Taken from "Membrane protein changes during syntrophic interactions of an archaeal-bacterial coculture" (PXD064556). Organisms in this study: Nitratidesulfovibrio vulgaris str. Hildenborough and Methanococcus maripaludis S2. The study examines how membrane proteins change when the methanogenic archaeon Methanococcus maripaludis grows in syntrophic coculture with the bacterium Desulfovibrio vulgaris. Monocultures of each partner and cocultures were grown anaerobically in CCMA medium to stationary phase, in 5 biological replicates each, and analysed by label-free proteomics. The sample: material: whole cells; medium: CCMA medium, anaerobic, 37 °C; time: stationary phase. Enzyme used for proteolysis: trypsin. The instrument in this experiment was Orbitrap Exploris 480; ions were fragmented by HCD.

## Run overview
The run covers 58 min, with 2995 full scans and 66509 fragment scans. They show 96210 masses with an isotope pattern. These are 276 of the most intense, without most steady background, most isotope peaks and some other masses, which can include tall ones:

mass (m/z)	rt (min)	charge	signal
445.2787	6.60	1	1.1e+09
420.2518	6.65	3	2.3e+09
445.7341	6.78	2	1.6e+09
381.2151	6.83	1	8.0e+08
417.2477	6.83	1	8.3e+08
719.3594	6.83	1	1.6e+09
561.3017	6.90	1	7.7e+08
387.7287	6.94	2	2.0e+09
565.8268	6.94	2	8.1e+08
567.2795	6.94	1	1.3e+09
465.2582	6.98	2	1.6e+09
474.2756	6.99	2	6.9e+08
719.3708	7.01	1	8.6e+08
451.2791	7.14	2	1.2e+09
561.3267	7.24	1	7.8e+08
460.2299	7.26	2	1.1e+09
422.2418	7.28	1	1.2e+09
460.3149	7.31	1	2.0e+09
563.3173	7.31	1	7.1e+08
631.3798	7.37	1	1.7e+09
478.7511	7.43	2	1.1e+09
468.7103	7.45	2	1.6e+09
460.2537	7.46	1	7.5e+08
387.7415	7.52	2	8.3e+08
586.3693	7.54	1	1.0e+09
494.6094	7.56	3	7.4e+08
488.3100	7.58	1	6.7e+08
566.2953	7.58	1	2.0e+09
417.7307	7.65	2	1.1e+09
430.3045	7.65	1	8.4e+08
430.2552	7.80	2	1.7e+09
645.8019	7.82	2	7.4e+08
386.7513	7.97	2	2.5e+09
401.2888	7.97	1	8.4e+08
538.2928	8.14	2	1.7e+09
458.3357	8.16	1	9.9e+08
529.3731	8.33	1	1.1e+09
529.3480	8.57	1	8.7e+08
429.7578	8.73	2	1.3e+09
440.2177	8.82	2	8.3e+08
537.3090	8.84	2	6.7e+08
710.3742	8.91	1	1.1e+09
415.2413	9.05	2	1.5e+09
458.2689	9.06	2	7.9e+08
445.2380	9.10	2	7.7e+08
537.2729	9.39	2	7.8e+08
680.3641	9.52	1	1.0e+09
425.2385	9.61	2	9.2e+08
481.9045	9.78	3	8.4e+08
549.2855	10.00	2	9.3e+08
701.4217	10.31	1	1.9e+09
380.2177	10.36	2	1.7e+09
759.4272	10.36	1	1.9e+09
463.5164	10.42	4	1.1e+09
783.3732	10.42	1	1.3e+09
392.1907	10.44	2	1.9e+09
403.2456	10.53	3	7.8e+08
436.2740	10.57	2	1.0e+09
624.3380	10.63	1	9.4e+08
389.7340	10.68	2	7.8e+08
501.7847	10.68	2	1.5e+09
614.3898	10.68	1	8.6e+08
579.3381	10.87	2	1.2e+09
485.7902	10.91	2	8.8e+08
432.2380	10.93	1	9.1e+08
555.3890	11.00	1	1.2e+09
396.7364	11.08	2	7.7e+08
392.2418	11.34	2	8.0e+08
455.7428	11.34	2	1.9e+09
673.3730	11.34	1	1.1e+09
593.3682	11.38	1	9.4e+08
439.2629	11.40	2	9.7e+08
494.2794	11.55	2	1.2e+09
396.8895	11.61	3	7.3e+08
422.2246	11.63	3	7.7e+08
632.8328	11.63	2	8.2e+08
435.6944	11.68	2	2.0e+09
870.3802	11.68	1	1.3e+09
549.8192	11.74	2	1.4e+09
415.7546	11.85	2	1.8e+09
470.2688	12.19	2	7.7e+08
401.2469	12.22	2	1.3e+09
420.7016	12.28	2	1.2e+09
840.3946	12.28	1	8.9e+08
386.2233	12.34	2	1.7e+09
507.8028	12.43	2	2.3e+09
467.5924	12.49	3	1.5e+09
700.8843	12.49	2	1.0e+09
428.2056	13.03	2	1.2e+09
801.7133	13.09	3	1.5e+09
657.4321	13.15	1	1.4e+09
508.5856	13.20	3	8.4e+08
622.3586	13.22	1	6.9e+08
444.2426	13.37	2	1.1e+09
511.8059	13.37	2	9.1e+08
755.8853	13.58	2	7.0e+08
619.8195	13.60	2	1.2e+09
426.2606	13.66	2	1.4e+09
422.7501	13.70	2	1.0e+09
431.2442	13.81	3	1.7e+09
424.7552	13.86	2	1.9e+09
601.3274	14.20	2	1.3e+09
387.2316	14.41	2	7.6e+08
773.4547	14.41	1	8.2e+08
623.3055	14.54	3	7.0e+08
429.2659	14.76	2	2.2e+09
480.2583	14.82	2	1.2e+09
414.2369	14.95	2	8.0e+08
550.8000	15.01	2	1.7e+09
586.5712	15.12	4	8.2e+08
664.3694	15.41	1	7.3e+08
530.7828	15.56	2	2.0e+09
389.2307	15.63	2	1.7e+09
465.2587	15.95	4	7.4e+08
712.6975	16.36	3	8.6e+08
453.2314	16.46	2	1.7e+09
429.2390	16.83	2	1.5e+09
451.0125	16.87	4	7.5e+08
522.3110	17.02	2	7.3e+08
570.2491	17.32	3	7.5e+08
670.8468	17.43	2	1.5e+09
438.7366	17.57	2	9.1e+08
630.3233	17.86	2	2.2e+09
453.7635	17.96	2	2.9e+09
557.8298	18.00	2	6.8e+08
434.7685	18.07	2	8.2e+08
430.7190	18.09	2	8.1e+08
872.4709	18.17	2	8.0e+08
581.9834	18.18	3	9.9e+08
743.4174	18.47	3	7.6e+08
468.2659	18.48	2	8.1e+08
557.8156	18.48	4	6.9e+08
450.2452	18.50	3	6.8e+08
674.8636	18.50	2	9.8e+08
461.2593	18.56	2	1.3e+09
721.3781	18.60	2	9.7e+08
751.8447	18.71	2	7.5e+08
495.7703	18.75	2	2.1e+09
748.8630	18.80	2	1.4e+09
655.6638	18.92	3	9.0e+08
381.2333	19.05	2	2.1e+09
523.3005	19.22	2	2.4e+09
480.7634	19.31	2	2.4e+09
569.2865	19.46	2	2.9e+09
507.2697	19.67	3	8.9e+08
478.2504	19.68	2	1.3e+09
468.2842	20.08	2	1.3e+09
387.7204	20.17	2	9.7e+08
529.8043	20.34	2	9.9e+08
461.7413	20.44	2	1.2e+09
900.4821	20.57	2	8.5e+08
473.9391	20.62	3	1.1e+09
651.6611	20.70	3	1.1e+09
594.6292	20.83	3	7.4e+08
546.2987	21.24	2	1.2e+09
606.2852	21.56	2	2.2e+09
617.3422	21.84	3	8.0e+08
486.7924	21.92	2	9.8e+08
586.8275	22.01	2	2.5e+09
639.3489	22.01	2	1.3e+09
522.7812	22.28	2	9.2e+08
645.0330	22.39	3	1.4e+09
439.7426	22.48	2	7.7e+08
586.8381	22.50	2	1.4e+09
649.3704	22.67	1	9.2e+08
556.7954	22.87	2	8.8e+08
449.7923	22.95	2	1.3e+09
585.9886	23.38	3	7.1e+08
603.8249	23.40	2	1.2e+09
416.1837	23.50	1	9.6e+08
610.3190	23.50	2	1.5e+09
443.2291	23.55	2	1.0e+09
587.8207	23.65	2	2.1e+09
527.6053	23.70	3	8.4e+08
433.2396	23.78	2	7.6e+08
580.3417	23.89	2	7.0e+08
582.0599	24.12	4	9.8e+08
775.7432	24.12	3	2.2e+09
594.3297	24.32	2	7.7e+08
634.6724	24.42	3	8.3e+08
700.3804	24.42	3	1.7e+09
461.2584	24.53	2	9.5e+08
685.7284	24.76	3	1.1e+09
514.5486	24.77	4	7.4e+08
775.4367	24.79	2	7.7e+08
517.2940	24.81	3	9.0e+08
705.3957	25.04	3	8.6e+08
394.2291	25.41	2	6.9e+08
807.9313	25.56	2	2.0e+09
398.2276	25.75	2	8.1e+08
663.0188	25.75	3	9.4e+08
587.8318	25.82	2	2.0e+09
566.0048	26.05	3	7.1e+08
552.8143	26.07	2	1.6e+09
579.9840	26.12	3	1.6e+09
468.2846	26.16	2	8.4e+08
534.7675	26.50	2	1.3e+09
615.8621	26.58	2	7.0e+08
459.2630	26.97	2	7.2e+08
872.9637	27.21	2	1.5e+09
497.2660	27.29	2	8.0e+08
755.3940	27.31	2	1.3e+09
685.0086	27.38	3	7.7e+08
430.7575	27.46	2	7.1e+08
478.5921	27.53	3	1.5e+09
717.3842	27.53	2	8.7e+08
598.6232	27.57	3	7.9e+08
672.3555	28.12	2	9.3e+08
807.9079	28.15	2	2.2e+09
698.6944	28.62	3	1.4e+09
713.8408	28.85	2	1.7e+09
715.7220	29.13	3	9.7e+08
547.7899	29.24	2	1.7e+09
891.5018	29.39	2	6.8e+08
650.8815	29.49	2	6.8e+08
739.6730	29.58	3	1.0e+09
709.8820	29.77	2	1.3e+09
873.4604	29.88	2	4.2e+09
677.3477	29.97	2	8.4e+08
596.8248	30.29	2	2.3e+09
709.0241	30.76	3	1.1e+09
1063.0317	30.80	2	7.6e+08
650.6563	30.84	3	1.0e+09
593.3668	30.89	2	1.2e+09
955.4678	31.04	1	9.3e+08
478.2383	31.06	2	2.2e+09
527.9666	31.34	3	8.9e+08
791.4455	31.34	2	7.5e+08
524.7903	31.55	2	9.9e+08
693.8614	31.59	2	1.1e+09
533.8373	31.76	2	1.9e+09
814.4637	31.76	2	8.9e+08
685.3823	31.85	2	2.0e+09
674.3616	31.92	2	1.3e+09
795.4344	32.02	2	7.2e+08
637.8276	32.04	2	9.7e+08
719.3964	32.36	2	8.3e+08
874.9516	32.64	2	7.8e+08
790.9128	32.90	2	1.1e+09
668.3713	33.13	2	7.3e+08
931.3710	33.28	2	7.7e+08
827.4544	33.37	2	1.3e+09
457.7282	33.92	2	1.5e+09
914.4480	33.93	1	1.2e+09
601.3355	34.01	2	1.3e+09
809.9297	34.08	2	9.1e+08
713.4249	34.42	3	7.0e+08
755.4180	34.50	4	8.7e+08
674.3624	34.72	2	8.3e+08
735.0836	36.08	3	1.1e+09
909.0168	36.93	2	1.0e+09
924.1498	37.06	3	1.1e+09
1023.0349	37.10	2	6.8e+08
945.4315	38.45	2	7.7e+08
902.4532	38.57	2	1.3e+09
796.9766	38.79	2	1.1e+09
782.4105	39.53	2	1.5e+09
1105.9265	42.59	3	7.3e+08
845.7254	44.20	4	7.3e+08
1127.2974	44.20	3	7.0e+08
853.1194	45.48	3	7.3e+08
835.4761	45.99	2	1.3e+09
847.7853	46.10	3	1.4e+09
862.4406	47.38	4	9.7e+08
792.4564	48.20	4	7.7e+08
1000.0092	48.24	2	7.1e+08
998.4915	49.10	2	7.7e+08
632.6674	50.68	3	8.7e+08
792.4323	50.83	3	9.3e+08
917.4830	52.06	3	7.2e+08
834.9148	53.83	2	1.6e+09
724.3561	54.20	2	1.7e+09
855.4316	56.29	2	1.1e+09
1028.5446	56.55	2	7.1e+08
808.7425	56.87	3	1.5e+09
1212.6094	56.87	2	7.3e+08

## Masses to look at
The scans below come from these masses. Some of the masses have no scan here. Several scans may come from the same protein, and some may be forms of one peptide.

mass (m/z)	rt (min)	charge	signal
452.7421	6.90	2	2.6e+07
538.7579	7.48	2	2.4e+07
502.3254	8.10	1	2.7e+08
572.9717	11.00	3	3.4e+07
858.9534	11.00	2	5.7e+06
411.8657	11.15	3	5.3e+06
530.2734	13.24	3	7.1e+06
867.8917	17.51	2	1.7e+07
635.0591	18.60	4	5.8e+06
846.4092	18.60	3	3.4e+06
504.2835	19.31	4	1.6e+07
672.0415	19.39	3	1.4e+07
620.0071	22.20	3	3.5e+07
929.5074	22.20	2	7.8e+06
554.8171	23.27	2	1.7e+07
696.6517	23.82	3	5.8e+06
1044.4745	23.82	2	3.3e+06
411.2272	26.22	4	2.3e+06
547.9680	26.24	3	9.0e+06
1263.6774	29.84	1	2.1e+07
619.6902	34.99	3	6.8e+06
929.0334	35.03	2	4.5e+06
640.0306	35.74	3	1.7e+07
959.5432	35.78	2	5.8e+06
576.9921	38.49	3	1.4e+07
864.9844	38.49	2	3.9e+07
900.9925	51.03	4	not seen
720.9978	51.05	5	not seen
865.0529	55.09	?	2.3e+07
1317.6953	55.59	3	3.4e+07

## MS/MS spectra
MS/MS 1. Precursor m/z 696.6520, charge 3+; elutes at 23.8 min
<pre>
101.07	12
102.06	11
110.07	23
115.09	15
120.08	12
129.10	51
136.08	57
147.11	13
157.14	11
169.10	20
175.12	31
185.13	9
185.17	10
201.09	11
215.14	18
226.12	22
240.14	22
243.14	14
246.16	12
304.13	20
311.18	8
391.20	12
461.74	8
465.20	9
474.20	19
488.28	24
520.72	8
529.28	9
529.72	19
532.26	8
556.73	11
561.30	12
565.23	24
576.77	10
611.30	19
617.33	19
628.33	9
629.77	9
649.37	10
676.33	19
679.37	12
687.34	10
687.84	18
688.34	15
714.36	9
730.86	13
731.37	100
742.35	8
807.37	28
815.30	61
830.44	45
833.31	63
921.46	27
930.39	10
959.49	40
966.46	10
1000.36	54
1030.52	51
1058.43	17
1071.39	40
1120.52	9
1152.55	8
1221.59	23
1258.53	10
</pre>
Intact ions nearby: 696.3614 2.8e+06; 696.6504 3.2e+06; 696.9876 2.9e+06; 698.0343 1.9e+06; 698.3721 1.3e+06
Peak labels:
175.12: y1
246.16: y2
488.28: y4
617.33: y5
731.37: y6
830.44: y7
959.49: y8
1030.52: y9
628.33: y11^2
833.31: b7
1058.43: b9
529.72: b9^2
565.23: b10^2
629.77: b11^2
714.36: y6-NH3
815.30: b7-H2O
520.72: b9-H2O^2
556.73: b10-NH3^2
102.06: a1
201.09: int(AE)
215.14: int(EL-CO)
226.12: int(PQ)
243.14: int(EL)
101.07: immonium Q
Candidate: EMGREDDPQAEVNELEAR (confident)

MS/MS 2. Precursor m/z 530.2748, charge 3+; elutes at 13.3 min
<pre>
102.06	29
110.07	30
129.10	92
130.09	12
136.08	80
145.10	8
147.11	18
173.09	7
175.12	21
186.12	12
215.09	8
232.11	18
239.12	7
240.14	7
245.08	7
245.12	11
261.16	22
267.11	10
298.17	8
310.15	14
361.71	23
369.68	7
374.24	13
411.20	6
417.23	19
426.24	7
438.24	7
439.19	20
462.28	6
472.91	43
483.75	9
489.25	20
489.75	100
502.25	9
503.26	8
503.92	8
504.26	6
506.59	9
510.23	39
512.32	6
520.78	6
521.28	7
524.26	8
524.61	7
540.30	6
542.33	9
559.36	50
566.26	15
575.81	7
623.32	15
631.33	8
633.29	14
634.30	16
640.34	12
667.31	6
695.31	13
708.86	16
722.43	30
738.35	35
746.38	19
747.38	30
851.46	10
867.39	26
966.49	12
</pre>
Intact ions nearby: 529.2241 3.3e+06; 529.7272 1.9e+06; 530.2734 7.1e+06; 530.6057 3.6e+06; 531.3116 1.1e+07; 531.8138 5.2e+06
Peak labels:
147.11: y1
261.16: y2
374.24: y3
559.36: y5
722.43: y6
361.71: y6^2
851.46: y7
426.24: y7^2
966.49: y8
483.75: y8^2
540.30: y9^2
575.81: y10^2
640.34: y11^2
708.86: y12^2
472.91: y12^3
506.59: y13^3
173.09: b2
310.15: b3
439.19: b4
510.23: b5
623.32: b6
738.35: b7
369.68: b7^2
867.39: b8
129.10: y1-H2O
130.09: y1-NH3
542.33: y5-NH3
417.23: y7-H2O^2
631.33: y11-H2O^2
145.10: a2
411.20: a4
186.12: int(GK)
239.12: int(TH)
245.08: int(DE)
267.11: int(HE)
462.28: int(YGKI)
102.06: immonium E
110.07: immonium H
136.08: immonium Y
Candidate: ATHEALDEYGKINK (confident)

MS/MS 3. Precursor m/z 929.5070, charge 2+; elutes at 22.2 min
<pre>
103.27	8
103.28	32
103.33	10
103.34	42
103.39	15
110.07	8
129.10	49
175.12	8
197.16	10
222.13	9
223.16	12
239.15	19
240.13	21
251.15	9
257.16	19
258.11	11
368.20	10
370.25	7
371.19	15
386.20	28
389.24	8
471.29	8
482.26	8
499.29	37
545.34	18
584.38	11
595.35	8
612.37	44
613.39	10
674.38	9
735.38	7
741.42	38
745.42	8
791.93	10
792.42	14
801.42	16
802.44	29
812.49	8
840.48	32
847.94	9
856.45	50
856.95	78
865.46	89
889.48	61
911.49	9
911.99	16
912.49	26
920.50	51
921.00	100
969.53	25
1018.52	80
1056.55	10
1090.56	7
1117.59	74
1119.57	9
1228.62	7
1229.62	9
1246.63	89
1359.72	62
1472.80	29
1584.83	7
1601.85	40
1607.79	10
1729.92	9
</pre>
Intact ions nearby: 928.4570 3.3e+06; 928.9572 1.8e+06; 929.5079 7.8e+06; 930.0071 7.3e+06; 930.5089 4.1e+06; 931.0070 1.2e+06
Peak labels:
389.24: y3
545.34: y4
745.42: y6
802.44: y7
889.48: y8
1018.52: y9
1117.59: y10
1246.63: y11
1359.72: y12
1472.80: y13
1601.85: y14
801.42: y14^2
1729.92: y15
865.46: y15^2
257.16: b2
386.20: b3
499.29: b4
612.37: b5
741.42: b6
840.48: b7
969.53: b8
1056.55: b9
735.38: b13^2
791.93: b14^2
856.45: b15^2
129.10: y1-H2O
1228.62: y11-H2O
1229.62: y11-NH3
1584.83: y14-NH3
792.42: y14-H2O^2
856.95: y15-NH3^2
239.15: b2-H2O
240.13: b2-NH3
368.20: b3-H2O
482.26: b4-NH3
595.35: b5-NH3
847.94: b15-NH3^2
471.29: a4
584.38: a5
812.49: a7
920.50: prec-H2O^2
921.00: prec-NH3^2
258.11: int(QE)
371.19: int(QEL)
Candidate: KQELLEVESGAERLEK (confident)

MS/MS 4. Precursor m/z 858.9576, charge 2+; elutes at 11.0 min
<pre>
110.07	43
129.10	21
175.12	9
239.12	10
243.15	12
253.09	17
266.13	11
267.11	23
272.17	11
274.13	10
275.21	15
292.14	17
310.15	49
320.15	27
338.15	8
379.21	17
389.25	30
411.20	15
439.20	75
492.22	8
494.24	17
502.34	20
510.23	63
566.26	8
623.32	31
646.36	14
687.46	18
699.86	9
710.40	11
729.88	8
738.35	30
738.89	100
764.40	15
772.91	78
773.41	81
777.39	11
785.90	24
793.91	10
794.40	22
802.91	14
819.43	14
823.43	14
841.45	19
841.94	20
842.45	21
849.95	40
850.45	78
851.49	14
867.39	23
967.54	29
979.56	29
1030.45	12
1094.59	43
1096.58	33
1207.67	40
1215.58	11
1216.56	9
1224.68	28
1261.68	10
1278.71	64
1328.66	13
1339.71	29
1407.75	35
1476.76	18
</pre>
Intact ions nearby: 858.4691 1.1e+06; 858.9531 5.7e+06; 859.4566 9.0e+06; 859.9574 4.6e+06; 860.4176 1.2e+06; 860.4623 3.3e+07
Compared with scan 2, this peptide measures about 128.10 Da heavier. Shared peaks include that scan's b3, b4, b5, b6, b7 and b8. Shifted by that mass: that scan's y1 to 275.21 (y2 here), y2 to 389.25 (y3 here), y3 to 502.34 (y4 here), y5 to 687.46 (y6 here), y7 to 979.56 (y8 here).
Peak labels:
275.21: y2
389.25: y3
502.34: y4
687.46: y6
979.56: y8
1094.59: y9
1207.67: y10
1278.71: y11
1407.75: y12
772.91: y13^2
823.43: y14^2
310.15: b3
439.20: b4
510.23: b5
623.32: b6
738.35: b7
867.39: b8
1030.45: b9
1328.66: b12
785.90: b14^2
129.10: y1-H2O
1261.68: y11-NH3
764.40: y13-NH3^2
292.14: b3-H2O
492.22: b5-H2O
777.39: b14-NH3^2
411.20: a4
849.95: prec-H2O^2
239.12: int(TH)
243.15: int(NK)
267.11: int(HE)
338.15: int(HEA)
110.07: immonium H
773.41: y13^2+i
850.45: prec-H2O^2+i
Candidate: ATHEALDEYGKINKK (confident)

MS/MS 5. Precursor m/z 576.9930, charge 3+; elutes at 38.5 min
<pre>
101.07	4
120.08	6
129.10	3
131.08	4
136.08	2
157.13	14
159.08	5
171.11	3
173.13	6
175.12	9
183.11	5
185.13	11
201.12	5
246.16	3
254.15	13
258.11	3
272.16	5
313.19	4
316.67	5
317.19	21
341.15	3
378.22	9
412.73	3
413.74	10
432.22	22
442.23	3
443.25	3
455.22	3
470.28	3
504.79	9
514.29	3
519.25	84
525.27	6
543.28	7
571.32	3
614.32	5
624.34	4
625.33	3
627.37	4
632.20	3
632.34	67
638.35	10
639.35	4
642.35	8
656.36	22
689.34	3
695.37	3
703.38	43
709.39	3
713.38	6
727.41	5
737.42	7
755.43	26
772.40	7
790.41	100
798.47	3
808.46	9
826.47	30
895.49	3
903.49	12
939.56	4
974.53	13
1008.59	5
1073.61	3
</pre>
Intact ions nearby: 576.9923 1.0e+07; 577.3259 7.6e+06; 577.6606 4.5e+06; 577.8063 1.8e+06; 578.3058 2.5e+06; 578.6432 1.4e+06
Peak labels:
175.12: y1
246.16: y2
317.19: y3
432.22: y4
519.25: y5
632.34: y6
316.67: y6^2
703.38: y7
790.41: y8
903.49: y9
974.53: y10
1073.61: y11
185.13: b2
313.19: b3
442.23: b4
543.28: b5
656.36: b6
755.43: b7
826.47: b8
939.56: b9
614.32: y6-H2O
772.40: y8-H2O
525.27: b5-H2O
638.35: b6-H2O
737.42: b7-H2O
808.46: b8-H2O
157.13: a2
798.47: a8
571.32: prec-NH3^3
131.08: int(SA-CO)
159.08: int(SA)
171.11: int(VA)
173.13: int(IS-CO)
183.11: int(IS-H2O)
201.12: int(IS)
254.15: int(AIS-H2O)
258.11: int(QE)
272.16: int(AIS)
443.25: int(ETLV)
101.07: immonium Q
Candidate: LAQETLVAISALSDAAR (confident)

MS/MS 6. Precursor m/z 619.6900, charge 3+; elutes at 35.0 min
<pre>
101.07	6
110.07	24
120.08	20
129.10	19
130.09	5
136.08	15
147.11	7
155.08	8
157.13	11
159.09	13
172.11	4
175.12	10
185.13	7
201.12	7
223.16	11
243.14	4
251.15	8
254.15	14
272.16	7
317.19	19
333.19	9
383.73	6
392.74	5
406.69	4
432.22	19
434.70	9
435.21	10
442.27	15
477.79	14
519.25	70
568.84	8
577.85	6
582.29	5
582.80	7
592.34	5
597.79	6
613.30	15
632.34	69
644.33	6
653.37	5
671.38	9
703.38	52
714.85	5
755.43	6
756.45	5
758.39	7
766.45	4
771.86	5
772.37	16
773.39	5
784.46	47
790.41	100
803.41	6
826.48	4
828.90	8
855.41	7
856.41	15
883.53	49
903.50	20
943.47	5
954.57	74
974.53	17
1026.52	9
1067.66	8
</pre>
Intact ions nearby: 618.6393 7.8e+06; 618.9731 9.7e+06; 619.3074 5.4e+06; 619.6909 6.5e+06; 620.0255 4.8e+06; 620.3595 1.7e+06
Relative to scan 5, the neutral mass is about 128.09 Da heavier. Recurring here: that scan's y3, y4, y5, y6, y7, y8, y9 and y10. Moved by the same mass: scan 5's b5 to 671.38 (b6 here), b6 to 784.46 (b7 here), b7 to 883.53 (b8 here), b8 to 954.57 (b9 here), b9 to 1067.66 (b10 here).
Peak labels:
175.12: y1
317.19: y3
432.22: y4
519.25: y5
632.34: y6
703.38: y7
790.41: y8
903.50: y9
974.53: y10
671.38: b6
784.46: b7
392.74: b7^2
883.53: b8
442.27: b8^2
954.57: b9
477.79: b9^2
1067.66: b10
577.85: b11^2
773.39: y8-NH3
653.37: b6-H2O
766.45: b7-H2O
383.73: b7-H2O^2
568.84: b11-H2O^2
157.13: int(LA-CO)
185.13: int(LA)
201.12: int(IS)
254.15: int(AIS-H2O)
272.16: int(AIS)
101.07: immonium Q
Candidate: KLAQETLVAISALSDAAR (confident)

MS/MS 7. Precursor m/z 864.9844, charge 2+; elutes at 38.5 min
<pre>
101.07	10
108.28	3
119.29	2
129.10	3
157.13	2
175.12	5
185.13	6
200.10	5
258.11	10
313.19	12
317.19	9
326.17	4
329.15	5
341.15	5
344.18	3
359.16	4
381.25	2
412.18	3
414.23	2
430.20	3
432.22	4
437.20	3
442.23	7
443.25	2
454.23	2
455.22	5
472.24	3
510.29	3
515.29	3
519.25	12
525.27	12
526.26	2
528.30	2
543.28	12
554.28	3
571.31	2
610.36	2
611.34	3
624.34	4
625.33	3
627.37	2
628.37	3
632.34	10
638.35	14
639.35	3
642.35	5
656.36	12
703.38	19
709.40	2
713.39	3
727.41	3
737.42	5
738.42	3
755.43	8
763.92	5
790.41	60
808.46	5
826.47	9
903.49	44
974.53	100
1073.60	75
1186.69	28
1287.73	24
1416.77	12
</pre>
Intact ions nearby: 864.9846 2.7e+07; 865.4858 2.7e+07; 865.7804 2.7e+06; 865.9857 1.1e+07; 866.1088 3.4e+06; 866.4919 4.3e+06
Same neutral mass as scan 5, in a different charge state and at about the same time. The peaks in common include scan 5's y4, y5, y6, y7, y8, y9, y10 and y11.
Peak labels:
175.12: y1
317.19: y3
432.22: y4
519.25: y5
632.34: y6
703.38: y7
790.41: y8
903.49: y9
974.53: y10
1073.60: y11
1186.69: y12
1287.73: y13
1416.77: y14
185.13: b2
313.19: b3
442.23: b4
543.28: b5
656.36: b6
755.43: b7
826.47: b8
443.25: y9-H2O^2
763.92: y15-H2O^2
525.27: b5-H2O
638.35: b6-H2O
737.42: b7-H2O
808.46: b8-H2O
157.13: a2
414.23: a4
515.29: a5
628.37: a6
200.10: int(AQ)
258.11: int(QE)
326.17: int(ETL-H2O)
329.15: int(AQE)
341.15: int(QET-H2O)
344.18: int(ETL)
359.16: int(QET)
430.20: int(AQET)
472.24: int(QETL)
101.07: immonium Q
Candidate: LAQETLVAISALSDAAR (confident)

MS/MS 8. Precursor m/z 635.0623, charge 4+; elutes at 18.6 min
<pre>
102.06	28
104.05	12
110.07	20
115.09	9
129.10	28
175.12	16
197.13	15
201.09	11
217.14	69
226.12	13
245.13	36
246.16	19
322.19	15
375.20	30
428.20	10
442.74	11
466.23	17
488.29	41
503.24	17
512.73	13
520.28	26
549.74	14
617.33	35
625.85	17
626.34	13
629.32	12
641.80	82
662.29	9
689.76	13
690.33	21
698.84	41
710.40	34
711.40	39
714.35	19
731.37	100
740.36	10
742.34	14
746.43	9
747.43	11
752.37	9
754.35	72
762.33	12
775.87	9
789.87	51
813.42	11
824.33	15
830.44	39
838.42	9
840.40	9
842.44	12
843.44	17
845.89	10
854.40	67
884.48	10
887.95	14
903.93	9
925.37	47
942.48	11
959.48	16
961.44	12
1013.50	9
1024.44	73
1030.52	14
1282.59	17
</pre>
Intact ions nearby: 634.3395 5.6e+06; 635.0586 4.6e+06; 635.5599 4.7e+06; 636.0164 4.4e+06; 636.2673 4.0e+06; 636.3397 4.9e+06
Relative to scan 1, this peptide measures about 449.29 Da heavier. Shared peaks include scan 1's y1, y2, y4, y5, y6, y7, y8 and y9. Moved by the same mass, divided by the ion's charge: scan 1's b7 to 1282.59 (b11 here), b9^2 to 754.35 (b13^2 here), b10^2 to 789.87 (b14^2 here), b11^2 to 854.40 (b15^2 here).
Peak labels:
175.12: y1
246.16: y2
375.20: y3
488.29: y4
617.33: y5
731.37: y6
830.44: y7
959.48: y8
1030.52: y9
322.19: b3
1282.59: b11
641.80: b11^2
690.33: b12^2
754.35: b13^2
503.24: b13^3
789.87: b14^2
854.40: b15^2
903.93: b16^2
714.35: y6-NH3
813.42: y7-NH3
845.89: b15-NH3^2
201.09: int(AE)
226.12: int(PQ)
102.06: immonium E
104.05: immonium M
110.07: immonium H
Candidate: AIHKEMGREDDPQAEVNELEAR (confident)

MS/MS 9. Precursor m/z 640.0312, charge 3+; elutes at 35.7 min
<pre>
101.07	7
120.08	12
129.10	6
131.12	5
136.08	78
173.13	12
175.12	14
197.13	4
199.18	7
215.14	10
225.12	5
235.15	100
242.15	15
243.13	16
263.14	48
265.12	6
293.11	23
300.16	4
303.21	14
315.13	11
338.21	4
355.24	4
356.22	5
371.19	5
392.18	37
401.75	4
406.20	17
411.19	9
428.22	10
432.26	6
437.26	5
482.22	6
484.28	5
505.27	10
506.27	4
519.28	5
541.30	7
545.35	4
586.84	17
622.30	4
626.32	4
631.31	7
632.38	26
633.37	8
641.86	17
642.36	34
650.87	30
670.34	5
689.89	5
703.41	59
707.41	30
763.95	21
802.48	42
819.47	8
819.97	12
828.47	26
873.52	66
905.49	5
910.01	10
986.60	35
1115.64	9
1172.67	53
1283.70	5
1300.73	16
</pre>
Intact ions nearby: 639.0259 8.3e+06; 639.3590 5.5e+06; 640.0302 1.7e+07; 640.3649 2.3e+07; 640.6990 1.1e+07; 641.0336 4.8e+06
Peak labels:
175.12: y1
303.21: y2
432.26: y3
545.35: y4
632.38: y5
703.41: y6
802.48: y7
401.75: y7^2
873.52: y8
437.26: y8^2
986.60: y9
1115.64: y10
1172.67: y11
586.84: y11^2
1300.73: y12
650.87: y12^2
707.41: y13^2
763.95: y14^2
828.47: y15^2
910.01: y16^2
263.14: b2
392.18: b3
505.27: b4
1283.70: y12-NH3
641.86: y12-H2O^2
642.36: y12-NH3^2
819.47: y15-H2O^2
235.15: a2
215.14: int(EL-CO)
225.12: int(EL-H2O)
242.15: int(LQ)
243.13: int(EL)
265.12: int(YE-CO)
293.11: int(YE)
300.16: int(GEI)
315.13: int(QGE)
338.21: int(ELL-H2O)
355.24: int(LLQ)
356.22: int(ELL)
371.19: int(GEIA)
406.20: int(YEL)
428.22: int(LQGE)
484.28: int(ELLQ)
519.28: int(YELL)
101.07: immonium Q
136.08: immonium Y
819.97: y15-H2O^2+i
Candidate: VYELLQGEIAVASLEKR (confident)

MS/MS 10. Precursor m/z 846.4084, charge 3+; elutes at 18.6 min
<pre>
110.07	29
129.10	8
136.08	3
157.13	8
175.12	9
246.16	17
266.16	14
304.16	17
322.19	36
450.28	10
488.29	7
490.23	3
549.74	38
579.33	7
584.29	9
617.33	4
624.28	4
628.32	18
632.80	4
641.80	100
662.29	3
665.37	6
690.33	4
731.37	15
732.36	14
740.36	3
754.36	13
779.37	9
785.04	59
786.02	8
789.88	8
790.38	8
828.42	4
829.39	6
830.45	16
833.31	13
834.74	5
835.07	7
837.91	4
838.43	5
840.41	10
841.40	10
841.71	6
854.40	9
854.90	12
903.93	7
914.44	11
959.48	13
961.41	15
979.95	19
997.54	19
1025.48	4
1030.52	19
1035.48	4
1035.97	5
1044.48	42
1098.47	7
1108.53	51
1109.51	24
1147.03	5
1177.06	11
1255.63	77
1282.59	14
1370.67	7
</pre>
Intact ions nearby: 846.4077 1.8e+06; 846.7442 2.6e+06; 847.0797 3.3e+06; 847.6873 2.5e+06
The same neutral mass as scan 8, in a different charge state and at about the same time. Shared peaks include scan 8's y1, y2, y4, y5, y6, y7, y8 and y9.
Peak labels:
175.12: y1
246.16: y2
488.29: y4
617.33: y5
731.37: y6
830.45: y7
959.48: y8
1030.52: y9
1255.63: y11
628.32: y11^2
1370.67: y12
914.44: y16^2
979.95: y17^2
1044.48: y18^2
1108.53: y19^2
1177.06: y20^2
785.04: y20^3
322.19: b3
450.28: b4
579.33: b5
584.29: b10^2
1282.59: b11
641.80: b11^2
690.33: b12^2
754.36: b13^2
789.88: b14^2
854.40: b15^2
903.93: b16^2
1025.48: b18^2
1035.48: y18-H2O^2
1035.97: y18-NH3^2
632.80: b11-H2O^2
157.13: a2
840.41: prec-H2O^3
266.16: int(HK)
110.07: immonium H
790.38: b14^2+i
854.90: b15^2+i
Candidate: AIHKEMGREDDPQAEVNELEAR (confident)

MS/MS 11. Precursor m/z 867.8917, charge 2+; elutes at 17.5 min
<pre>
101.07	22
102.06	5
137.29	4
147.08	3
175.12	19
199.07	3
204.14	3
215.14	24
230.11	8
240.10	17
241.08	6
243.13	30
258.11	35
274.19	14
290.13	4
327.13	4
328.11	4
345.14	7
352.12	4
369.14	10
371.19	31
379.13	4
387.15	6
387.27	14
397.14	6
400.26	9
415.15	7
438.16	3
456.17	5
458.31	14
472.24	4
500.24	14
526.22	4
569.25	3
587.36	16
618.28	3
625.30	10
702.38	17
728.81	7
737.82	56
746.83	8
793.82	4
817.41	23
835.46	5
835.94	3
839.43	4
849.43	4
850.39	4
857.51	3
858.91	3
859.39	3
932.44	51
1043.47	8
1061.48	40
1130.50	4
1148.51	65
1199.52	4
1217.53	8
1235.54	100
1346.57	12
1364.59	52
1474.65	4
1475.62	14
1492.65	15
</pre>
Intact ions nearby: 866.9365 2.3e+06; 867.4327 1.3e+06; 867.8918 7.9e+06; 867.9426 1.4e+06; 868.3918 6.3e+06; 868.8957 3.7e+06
Peak labels:
175.12: y1
274.19: y2
387.27: y3
458.31: y4
587.36: y5
702.38: y6
817.41: y7
932.44: y8
1061.48: y9
1148.51: y10
1235.54: y11
618.28: y11^2
1364.59: y12
1492.65: y13
746.83: y13^2
243.13: b2
371.19: b3
500.24: b4
1043.47: y9-H2O
1130.50: y10-H2O
1217.53: y11-H2O
1346.57: y12-H2O
1475.62: y13-NH3
737.82: y13-H2O^2
569.25: b5-H2O
215.14: a2
472.24: a4
230.11: int(EQ-CO)
240.10: int(EQ-H2O)
258.11: int(EQ)
327.13: int(QES-H2O)
345.14: int(QES)
369.14: int(EQE-H2O)
387.15: int(EQE)
101.07: immonium Q
102.06: immonium E
Candidate: IEQESSEDDDEALVR (confident)

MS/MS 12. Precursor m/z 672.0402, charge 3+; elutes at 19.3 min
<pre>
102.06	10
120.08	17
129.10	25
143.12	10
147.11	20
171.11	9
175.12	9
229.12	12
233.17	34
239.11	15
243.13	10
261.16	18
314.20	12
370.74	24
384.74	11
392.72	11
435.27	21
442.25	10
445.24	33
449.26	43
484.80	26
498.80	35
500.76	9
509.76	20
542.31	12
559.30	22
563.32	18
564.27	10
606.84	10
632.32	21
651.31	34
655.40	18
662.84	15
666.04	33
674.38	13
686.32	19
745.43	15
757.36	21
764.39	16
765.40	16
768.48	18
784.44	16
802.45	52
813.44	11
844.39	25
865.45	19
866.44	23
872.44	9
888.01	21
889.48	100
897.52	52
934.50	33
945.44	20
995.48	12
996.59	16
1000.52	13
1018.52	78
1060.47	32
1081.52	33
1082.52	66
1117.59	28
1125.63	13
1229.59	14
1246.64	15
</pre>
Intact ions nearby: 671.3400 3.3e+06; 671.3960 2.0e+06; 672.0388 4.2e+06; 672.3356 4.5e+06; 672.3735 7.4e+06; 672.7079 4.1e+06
Compared with scan 3, the neutral mass is about 156.10 Da heavier. The peaks in common include scan 3's y6, y7, y8, y9, y10, y11 and y15^2. Moved by the same mass: that scan's b3 to 542.31 (b4 here), b4 to 655.40 (b5 here), b5 to 768.48 (b6 here), b6 to 897.52 (b7 here), b7 to 996.59 (b8 here).
Peak labels:
147.11: y1
745.43: y6
802.45: y7
889.48: y8
445.24: y8^2
1018.52: y9
509.76: y9^2
1117.59: y10
559.30: y10^2
1246.64: y11
865.45: y15^2
542.31: b4
655.40: b5
768.48: b6
384.74: b6^2
897.52: b7
449.26: b7^2
996.59: b8
498.80: b8^2
1125.63: b9
563.32: b9^2
606.84: b10^2
813.44: b14^2
934.50: b16^2
129.10: y1-H2O
784.44: y7-H2O
392.72: y7-H2O^2
1000.52: y9-H2O
500.76: y9-H2O^2
666.04: prec-H2O^3
229.12: int(EV)
243.13: int(EL)
102.06: immonium E
Candidate: RKQELLEVESGAERLEK (confident)
Probable second peptide in the scan: IFSETLSSSQSR (2+, m/z 671.34): y1 175.12, b2 261.16, y5 564.27, y6 651.31, y7 764.39, y10 1081.52

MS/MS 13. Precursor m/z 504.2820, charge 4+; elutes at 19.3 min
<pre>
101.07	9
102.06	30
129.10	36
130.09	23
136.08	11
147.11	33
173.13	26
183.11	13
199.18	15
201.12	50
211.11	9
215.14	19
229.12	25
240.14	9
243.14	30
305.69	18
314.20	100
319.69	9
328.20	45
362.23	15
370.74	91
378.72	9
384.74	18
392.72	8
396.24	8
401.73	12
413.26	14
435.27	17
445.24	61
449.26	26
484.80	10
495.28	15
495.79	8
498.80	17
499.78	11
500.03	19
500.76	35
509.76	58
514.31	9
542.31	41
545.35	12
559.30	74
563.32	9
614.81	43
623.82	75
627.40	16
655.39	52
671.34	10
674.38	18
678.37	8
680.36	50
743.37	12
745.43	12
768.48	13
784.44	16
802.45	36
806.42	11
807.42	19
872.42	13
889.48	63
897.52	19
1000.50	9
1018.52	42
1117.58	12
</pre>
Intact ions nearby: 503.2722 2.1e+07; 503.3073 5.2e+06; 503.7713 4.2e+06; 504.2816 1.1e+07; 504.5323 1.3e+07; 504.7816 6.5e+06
The same neutral mass as scan 12, at another charge and at about the same time. Recurring here: scan 12's y6, y7, y8, y8^2, y9, y9^2, y10 and y10^2.
Peak labels:
147.11: y1
545.35: y4
674.38: y5
745.43: y6
802.45: y7
401.73: y7^2
889.48: y8
445.24: y8^2
1018.52: y9
509.76: y9^2
1117.58: y10
559.30: y10^2
623.82: y11^2
680.36: y12^2
413.26: b3
542.31: b4
655.39: b5
328.20: b5^2
768.48: b6
384.74: b6^2
897.52: b7
449.26: b7^2
498.80: b8^2
563.32: b9^2
129.10: y1-H2O
130.09: y1-NH3
784.44: y7-H2O
392.72: y7-H2O^2
1000.50: y9-H2O
500.76: y9-H2O^2
614.81: y11-H2O^2
396.24: b3-NH3
319.69: b5-NH3^2
514.31: a4
627.40: a5
499.78: prec-H2O^4
500.03: prec-NH3^4
201.12: int(EV-CO)
211.11: int(EV-H2O)
215.14: int(EL-CO)
229.12: int(EV)
243.14: int(EL)
101.07: immonium Q
102.06: immonium E
Candidate: RKQELLEVESGAERLEK (confident)

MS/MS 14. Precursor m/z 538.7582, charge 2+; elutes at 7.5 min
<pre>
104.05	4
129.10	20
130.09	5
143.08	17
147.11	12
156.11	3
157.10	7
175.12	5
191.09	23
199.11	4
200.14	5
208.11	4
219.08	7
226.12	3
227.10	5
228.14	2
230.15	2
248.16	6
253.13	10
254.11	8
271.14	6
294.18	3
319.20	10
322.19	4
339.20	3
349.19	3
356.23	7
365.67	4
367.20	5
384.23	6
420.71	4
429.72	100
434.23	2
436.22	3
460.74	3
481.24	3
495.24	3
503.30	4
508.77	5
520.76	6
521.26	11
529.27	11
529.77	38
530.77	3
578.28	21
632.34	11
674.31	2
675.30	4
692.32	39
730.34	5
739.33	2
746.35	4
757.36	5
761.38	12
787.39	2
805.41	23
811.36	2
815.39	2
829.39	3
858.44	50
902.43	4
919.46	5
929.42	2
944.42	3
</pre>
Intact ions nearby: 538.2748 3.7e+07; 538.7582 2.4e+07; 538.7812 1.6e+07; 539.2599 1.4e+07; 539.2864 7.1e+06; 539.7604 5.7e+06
Peak labels:
147.11: y1
503.30: y4
632.34: y5
761.38: y6
858.44: y7
429.72: y7^2
495.24: y8^2
219.08: b2
129.10: y1-H2O
130.09: y1-NH3
420.71: y7-H2O^2
191.09: a2
104.05: immonium M
Candidate: SMPEEAREK (confident)

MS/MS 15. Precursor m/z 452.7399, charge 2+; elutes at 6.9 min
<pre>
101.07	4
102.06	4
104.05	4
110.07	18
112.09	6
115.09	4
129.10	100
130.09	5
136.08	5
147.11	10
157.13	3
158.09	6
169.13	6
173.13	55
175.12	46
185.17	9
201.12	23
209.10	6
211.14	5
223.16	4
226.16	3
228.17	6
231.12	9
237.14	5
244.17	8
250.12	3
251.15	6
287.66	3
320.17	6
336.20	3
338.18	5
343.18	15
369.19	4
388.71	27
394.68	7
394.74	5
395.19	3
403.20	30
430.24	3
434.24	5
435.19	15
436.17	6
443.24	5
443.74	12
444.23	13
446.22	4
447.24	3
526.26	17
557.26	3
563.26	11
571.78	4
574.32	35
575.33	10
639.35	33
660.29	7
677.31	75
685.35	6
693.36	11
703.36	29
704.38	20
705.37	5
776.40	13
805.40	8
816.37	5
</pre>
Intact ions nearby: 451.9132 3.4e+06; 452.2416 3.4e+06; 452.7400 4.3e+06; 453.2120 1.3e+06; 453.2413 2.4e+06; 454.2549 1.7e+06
Peak labels:
175.12: y1
563.26: y4
677.31: y5
805.40: y6
403.20: y6^2
228.17: b2
158.09: y1-NH3
211.14: b2-NH3
443.74: prec-H2O^2
444.23: prec-NH3^2
101.07: immonium Q
102.06: immonium E
104.05: immonium M
112.09: immonium R-NH3
Candidate: VKNQMER (confident)

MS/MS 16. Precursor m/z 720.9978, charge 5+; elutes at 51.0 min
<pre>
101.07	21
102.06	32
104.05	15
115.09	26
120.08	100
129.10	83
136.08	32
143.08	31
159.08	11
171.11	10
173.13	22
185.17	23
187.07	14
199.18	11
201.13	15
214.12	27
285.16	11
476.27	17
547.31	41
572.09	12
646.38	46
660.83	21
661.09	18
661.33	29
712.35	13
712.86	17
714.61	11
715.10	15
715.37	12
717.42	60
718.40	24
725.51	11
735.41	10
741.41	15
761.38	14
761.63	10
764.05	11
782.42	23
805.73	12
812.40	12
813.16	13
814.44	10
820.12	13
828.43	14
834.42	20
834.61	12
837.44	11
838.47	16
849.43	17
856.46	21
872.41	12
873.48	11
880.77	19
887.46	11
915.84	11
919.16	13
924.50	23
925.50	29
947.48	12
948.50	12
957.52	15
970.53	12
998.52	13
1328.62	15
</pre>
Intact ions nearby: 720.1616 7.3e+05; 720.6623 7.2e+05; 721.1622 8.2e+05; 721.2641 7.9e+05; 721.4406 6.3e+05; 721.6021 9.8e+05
Peak labels:
476.27: y4
547.31: y5
646.38: y6
717.42: y7
741.41: b6
856.46: b15^2
924.50: b24^3
129.10: y1-H2O
120.08: b2-H2O^2
101.07: immonium Q
102.06: immonium E
136.08: immonium Y
Candidate: KQELLEVESGAERLEKVYELLQGEIAVASLEK (possible)

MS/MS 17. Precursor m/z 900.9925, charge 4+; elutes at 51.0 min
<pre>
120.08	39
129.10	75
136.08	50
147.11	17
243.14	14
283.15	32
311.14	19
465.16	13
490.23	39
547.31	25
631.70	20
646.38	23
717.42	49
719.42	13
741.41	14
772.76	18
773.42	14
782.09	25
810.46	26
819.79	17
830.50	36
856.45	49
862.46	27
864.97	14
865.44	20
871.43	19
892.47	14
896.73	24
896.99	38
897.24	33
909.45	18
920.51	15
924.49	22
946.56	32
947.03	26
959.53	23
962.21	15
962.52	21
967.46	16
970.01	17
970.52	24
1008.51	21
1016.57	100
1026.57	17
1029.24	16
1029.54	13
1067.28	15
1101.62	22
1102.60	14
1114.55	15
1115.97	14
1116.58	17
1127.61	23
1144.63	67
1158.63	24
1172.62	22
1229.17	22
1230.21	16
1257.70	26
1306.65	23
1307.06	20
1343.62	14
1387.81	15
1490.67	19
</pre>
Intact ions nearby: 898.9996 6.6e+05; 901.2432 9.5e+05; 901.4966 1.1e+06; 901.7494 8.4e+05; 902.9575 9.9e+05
Peak labels:
147.11: y1
547.31: y5
646.38: y6
717.42: y7
830.50: y8
959.53: y9
1016.57: y10
1144.63: y11
1257.70: y12
741.41: b6
856.45: b15^2
920.51: b16^2
1172.62: b20^2
782.09: b20^3
1229.17: b21^2
819.79: b21^3
862.46: b22^3
924.49: b24^3
129.10: y1-H2O
1127.61: y11-NH3
120.08: b2-H2O^2
896.73: prec-NH3^4
243.14: int(EL)
136.08: immonium Y
896.99: prec-NH3^4+i
897.24: prec-NH3^4+2i
Candidate: KQELLEVESGAERLEKVYELLQGEIAVASLEK (probable)

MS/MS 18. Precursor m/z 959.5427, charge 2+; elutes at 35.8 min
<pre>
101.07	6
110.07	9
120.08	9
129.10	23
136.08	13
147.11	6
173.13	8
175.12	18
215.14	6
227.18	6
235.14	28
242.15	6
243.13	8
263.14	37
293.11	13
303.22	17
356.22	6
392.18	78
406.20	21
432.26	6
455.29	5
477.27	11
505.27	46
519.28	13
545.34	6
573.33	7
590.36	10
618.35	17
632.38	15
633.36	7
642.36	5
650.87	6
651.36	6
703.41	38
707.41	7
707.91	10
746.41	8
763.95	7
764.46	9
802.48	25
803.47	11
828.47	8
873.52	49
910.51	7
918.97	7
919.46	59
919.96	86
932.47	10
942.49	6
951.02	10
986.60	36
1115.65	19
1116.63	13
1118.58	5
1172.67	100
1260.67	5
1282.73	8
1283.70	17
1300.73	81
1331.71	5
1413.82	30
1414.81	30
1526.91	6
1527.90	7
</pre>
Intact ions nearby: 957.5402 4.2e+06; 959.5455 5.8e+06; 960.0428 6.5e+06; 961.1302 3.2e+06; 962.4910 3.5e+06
Same neutral mass as scan 9, at another charge and at about the same time. Shared peaks include that scan's y9, y10, y11, y12, y12^2, y13^2, y14^2 and y15^2.
Peak labels:
175.12: y1
303.22: y2
545.34: y4
632.38: y5
703.41: y6
802.48: y7
873.52: y8
986.60: y9
1115.65: y10
1172.67: y11
1300.73: y12
650.87: y12^2
1413.82: y13
707.41: y13^2
1526.91: y14
763.95: y14^2
828.47: y15^2
263.14: b2
392.18: b3
505.27: b4
618.35: b5
746.41: b6
932.47: b8
1282.73: y12-H2O
1283.70: y12-NH3
642.36: y12-NH3^2
235.14: a2
477.27: a4
590.36: a5
951.02: prec-NH3^2
215.14: int(EL-CO)
227.18: int(LL)
242.15: int(LQ)
243.13: int(EL)
293.11: int(YE)
356.22: int(ELL)
406.20: int(YEL)
519.28: int(YELL)
101.07: immonium Q
136.08: immonium Y
651.36: y12^2+i
707.91: y13^2+i
764.46: y14^2+i
1414.81: y13+i
Candidate: VYELLQGEIAVASLEKR (confident)

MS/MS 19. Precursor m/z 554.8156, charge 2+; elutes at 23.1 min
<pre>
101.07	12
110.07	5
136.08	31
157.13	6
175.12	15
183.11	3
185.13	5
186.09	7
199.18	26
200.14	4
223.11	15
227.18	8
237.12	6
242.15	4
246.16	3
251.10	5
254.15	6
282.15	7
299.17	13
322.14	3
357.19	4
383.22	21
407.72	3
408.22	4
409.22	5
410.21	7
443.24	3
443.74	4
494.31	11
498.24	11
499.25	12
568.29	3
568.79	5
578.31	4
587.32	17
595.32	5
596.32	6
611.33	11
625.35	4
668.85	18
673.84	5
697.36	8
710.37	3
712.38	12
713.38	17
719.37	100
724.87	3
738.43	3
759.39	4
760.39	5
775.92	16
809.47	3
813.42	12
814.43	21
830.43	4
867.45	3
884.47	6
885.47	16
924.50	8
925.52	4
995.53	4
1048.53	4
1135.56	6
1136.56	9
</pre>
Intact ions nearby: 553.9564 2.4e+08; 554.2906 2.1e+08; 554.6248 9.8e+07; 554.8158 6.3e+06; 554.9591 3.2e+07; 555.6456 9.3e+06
Peak labels:
494.31: y4
625.35: y5
738.43: y6
809.47: y7
924.50: y8
995.53: y9
185.13: b2
712.38: b7
282.15: b3-H2O
157.13: a2
110.07: immonium H
Candidate: LADAIMPHLK (probable)
Probable second peptide in the scan: QGLQVSYATTLDHAR (3+, m/z 553.96): y1 175.12, b2 186.09, y2 246.16, b3 299.17, y3 383.22, y4 498.24, y5 611.33, y7 813.42, y8 884.47

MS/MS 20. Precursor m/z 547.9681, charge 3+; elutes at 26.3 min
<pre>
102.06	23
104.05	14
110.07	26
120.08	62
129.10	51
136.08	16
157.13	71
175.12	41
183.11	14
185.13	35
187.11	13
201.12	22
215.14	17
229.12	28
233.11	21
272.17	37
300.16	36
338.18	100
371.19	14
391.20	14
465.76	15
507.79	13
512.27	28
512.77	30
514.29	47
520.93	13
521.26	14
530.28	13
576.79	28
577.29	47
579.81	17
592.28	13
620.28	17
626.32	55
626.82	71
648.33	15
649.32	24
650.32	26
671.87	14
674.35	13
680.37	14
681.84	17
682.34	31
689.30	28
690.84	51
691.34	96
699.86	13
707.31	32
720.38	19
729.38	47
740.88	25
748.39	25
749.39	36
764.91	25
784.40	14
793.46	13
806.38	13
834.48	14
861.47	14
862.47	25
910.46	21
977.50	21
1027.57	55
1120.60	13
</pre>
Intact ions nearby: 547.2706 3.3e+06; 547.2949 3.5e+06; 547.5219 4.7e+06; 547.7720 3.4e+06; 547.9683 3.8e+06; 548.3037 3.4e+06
Peak labels:
175.12: y1
338.18: y2
680.37: y5
793.46: y6
465.76: y7^2
1027.57: y8
514.29: y8^2
579.81: y9^2
671.87: y11^2
729.38: y12^2
764.91: y13^2
185.13: b2
300.16: b3
371.19: b4
720.38: y12-H2O^2
157.13: a2
104.05: immonium M
110.07: immonium H
136.08: immonium Y
Candidate: LADAIMPHLKVDYR (confident)

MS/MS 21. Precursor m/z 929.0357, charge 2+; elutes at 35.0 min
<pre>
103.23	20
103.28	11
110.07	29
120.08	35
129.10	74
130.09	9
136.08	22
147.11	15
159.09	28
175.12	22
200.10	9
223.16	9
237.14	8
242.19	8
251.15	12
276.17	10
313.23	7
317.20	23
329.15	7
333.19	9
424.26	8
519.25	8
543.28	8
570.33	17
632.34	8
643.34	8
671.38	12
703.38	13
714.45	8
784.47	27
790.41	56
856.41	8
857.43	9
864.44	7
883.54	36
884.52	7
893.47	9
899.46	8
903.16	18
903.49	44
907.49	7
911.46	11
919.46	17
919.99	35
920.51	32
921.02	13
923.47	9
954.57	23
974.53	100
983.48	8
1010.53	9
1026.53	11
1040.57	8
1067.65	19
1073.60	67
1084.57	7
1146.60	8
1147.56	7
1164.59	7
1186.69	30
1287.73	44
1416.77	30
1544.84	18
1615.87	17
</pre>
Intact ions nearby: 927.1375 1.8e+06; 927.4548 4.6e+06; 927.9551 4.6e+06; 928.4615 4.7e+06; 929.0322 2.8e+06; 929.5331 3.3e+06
The same neutral mass as scan 6, at another charge and at about the same time. The peaks in common include scan 6's y1, y3, y5, y6, y7, y8, y9 and y10.
Peak labels:
175.12: y1
317.20: y3
519.25: y5
632.34: y6
703.38: y7
790.41: y8
903.49: y9
974.53: y10
1073.60: y11
1186.69: y12
1287.73: y13
1416.77: y14
1544.84: y15
1615.87: y16
242.19: b2
313.23: b3
570.33: b5
671.38: b6
784.47: b7
883.54: b8
954.57: b9
1067.65: b10
424.26: b4-NH3
920.51: prec-NH3^2
200.10: int(AQ)
329.15: int(AQE)
Candidate: KLAQETLVAISALSDAAR (confident)

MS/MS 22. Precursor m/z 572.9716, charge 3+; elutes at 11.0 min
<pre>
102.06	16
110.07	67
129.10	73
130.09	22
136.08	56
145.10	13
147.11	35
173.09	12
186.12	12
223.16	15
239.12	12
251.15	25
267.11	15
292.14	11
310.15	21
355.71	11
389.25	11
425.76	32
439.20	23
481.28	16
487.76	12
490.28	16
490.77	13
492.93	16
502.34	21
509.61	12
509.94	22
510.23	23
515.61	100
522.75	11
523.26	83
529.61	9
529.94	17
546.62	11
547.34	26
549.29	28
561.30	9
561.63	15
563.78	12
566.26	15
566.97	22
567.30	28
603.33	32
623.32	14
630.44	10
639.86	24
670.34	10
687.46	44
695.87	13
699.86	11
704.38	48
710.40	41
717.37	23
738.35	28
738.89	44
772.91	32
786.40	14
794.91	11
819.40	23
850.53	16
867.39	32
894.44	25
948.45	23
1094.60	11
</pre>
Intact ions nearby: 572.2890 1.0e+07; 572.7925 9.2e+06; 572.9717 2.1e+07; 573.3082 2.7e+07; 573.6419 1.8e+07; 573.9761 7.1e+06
The same neutral mass as scan 4, at another charge and at about the same time. Recurring here: scan 4's b6, b7, b8, y3, y4, y6, y9 and y13^2.
Peak labels:
147.11: y1
389.25: y3
502.34: y4
630.44: y5
687.46: y6
850.53: y7
425.76: y7^2
490.28: y8^2
1094.60: y9
639.86: y11^2
704.38: y12^2
772.91: y13^2
515.61: y13^3
549.29: y14^3
173.09: b2
310.15: b3
439.20: b4
510.23: b5
623.32: b6
738.35: b7
867.39: b8
129.10: y1-H2O
130.09: y1-NH3
481.28: y8-H2O^2
695.87: y12-NH3^2
292.14: b3-H2O
145.10: a2
566.97: prec-H2O^3
567.30: prec-NH3^3
186.12: int(GK)
239.12: int(TH)
267.11: int(HE)
102.06: immonium E
110.07: immonium H
136.08: immonium Y
Candidate: ATHEALDEYGKINKK (confident)

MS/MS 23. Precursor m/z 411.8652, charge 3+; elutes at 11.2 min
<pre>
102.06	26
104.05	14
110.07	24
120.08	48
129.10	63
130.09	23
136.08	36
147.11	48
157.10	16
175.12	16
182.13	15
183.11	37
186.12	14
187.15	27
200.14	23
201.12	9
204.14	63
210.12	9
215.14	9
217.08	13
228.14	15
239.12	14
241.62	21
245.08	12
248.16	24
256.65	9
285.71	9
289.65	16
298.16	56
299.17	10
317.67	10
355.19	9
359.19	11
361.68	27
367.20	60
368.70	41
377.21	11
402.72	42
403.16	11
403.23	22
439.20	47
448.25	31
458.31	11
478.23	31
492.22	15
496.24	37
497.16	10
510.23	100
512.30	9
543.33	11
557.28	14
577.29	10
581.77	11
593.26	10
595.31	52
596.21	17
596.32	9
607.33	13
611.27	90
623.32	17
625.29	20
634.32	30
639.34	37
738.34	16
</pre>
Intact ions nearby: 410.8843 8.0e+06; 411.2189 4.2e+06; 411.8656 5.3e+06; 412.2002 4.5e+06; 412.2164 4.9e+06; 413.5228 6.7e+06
Compared with scan 2, the neutral mass is about 355.23 Da lighter. The peaks in common include that scan's b4, b5, b6, b7 and y1. Moved by the same mass: scan 2's y5 to 204.14 (y2 here), y6 to 367.20 (y3 here), y7 to 496.24 (y4 here), y8 to 611.27 (y5 here).
Peak labels:
147.11: y1
204.14: y2
367.20: y3
496.24: y4
611.27: y5
581.77: y10^2
439.20: b4
510.23: b5
623.32: b6
738.34: b7
129.10: y1-H2O
130.09: y1-NH3
186.12: y2-H2O
478.23: y4-H2O
593.26: y5-H2O
492.22: b5-H2O
102.06: immonium E
110.07: immonium H
136.08: immonium Y
Candidate: ATHEALDEYGK (confident)

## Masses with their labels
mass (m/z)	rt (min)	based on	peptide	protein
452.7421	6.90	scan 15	VKNQMER	lon
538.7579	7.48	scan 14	SMPEEAREK	lon
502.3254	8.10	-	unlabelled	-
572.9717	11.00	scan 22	ATHEALDEYGKINKK	lon
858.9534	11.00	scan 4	ATHEALDEYGKINKK	lon
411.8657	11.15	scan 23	ATHEALDEYGK	lon
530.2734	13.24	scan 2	ATHEALDEYGKINK	lon
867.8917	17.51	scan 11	IEQESSEDDDEALVR	lon
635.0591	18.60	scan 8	AIHKEMGREDDPQAEVNELEAR	lon
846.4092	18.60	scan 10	AIHKEMGREDDPQAEVNELEAR	lon
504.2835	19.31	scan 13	RKQELLEVESGAERLEK	lon
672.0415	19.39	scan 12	RKQELLEVESGAERLEK	lon
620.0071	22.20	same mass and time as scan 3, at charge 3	KQELLEVESGAERLEK	lon
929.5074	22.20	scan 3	KQELLEVESGAERLEK	lon
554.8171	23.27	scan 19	LADAIMPHLK	lon
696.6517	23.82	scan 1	EMGREDDPQAEVNELEAR	lon
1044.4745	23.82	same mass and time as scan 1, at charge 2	EMGREDDPQAEVNELEAR	lon
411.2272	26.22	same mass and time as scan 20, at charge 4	LADAIMPHLKVDYR	lon
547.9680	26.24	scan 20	LADAIMPHLKVDYR	lon
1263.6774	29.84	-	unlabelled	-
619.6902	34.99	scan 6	KLAQETLVAISALSDAAR	lon
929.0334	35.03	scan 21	KLAQETLVAISALSDAAR	lon
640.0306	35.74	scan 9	VYELLQGEIAVASLEKR	lon
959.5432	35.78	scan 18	VYELLQGEIAVASLEKR	lon
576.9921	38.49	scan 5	LAQETLVAISALSDAAR	lon
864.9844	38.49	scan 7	LAQETLVAISALSDAAR	lon
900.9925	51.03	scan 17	KQELLEVESGAERLEKVYELLQGEIAVASLEK	lon
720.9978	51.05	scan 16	KQELLEVESGAERLEKVYELLQGEIAVASLEK (uncertain)	lon, if the peptide is right
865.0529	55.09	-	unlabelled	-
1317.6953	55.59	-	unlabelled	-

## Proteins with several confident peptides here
- Scans 1, 2, 3, 4, 5, 6, 7, 8, 9, 10, 11, 12, 13, 14, 15, 17, 18, 19, 20, 21, 22 and 23: 16 peptides of Lon protease (lon, Q72CE6, Nitratidesulfovibrio vulgaris). These scans cover residues 130-224, 229-235, 248-269 and 274-282 of its 821 residues. Scan 16 may belong here too.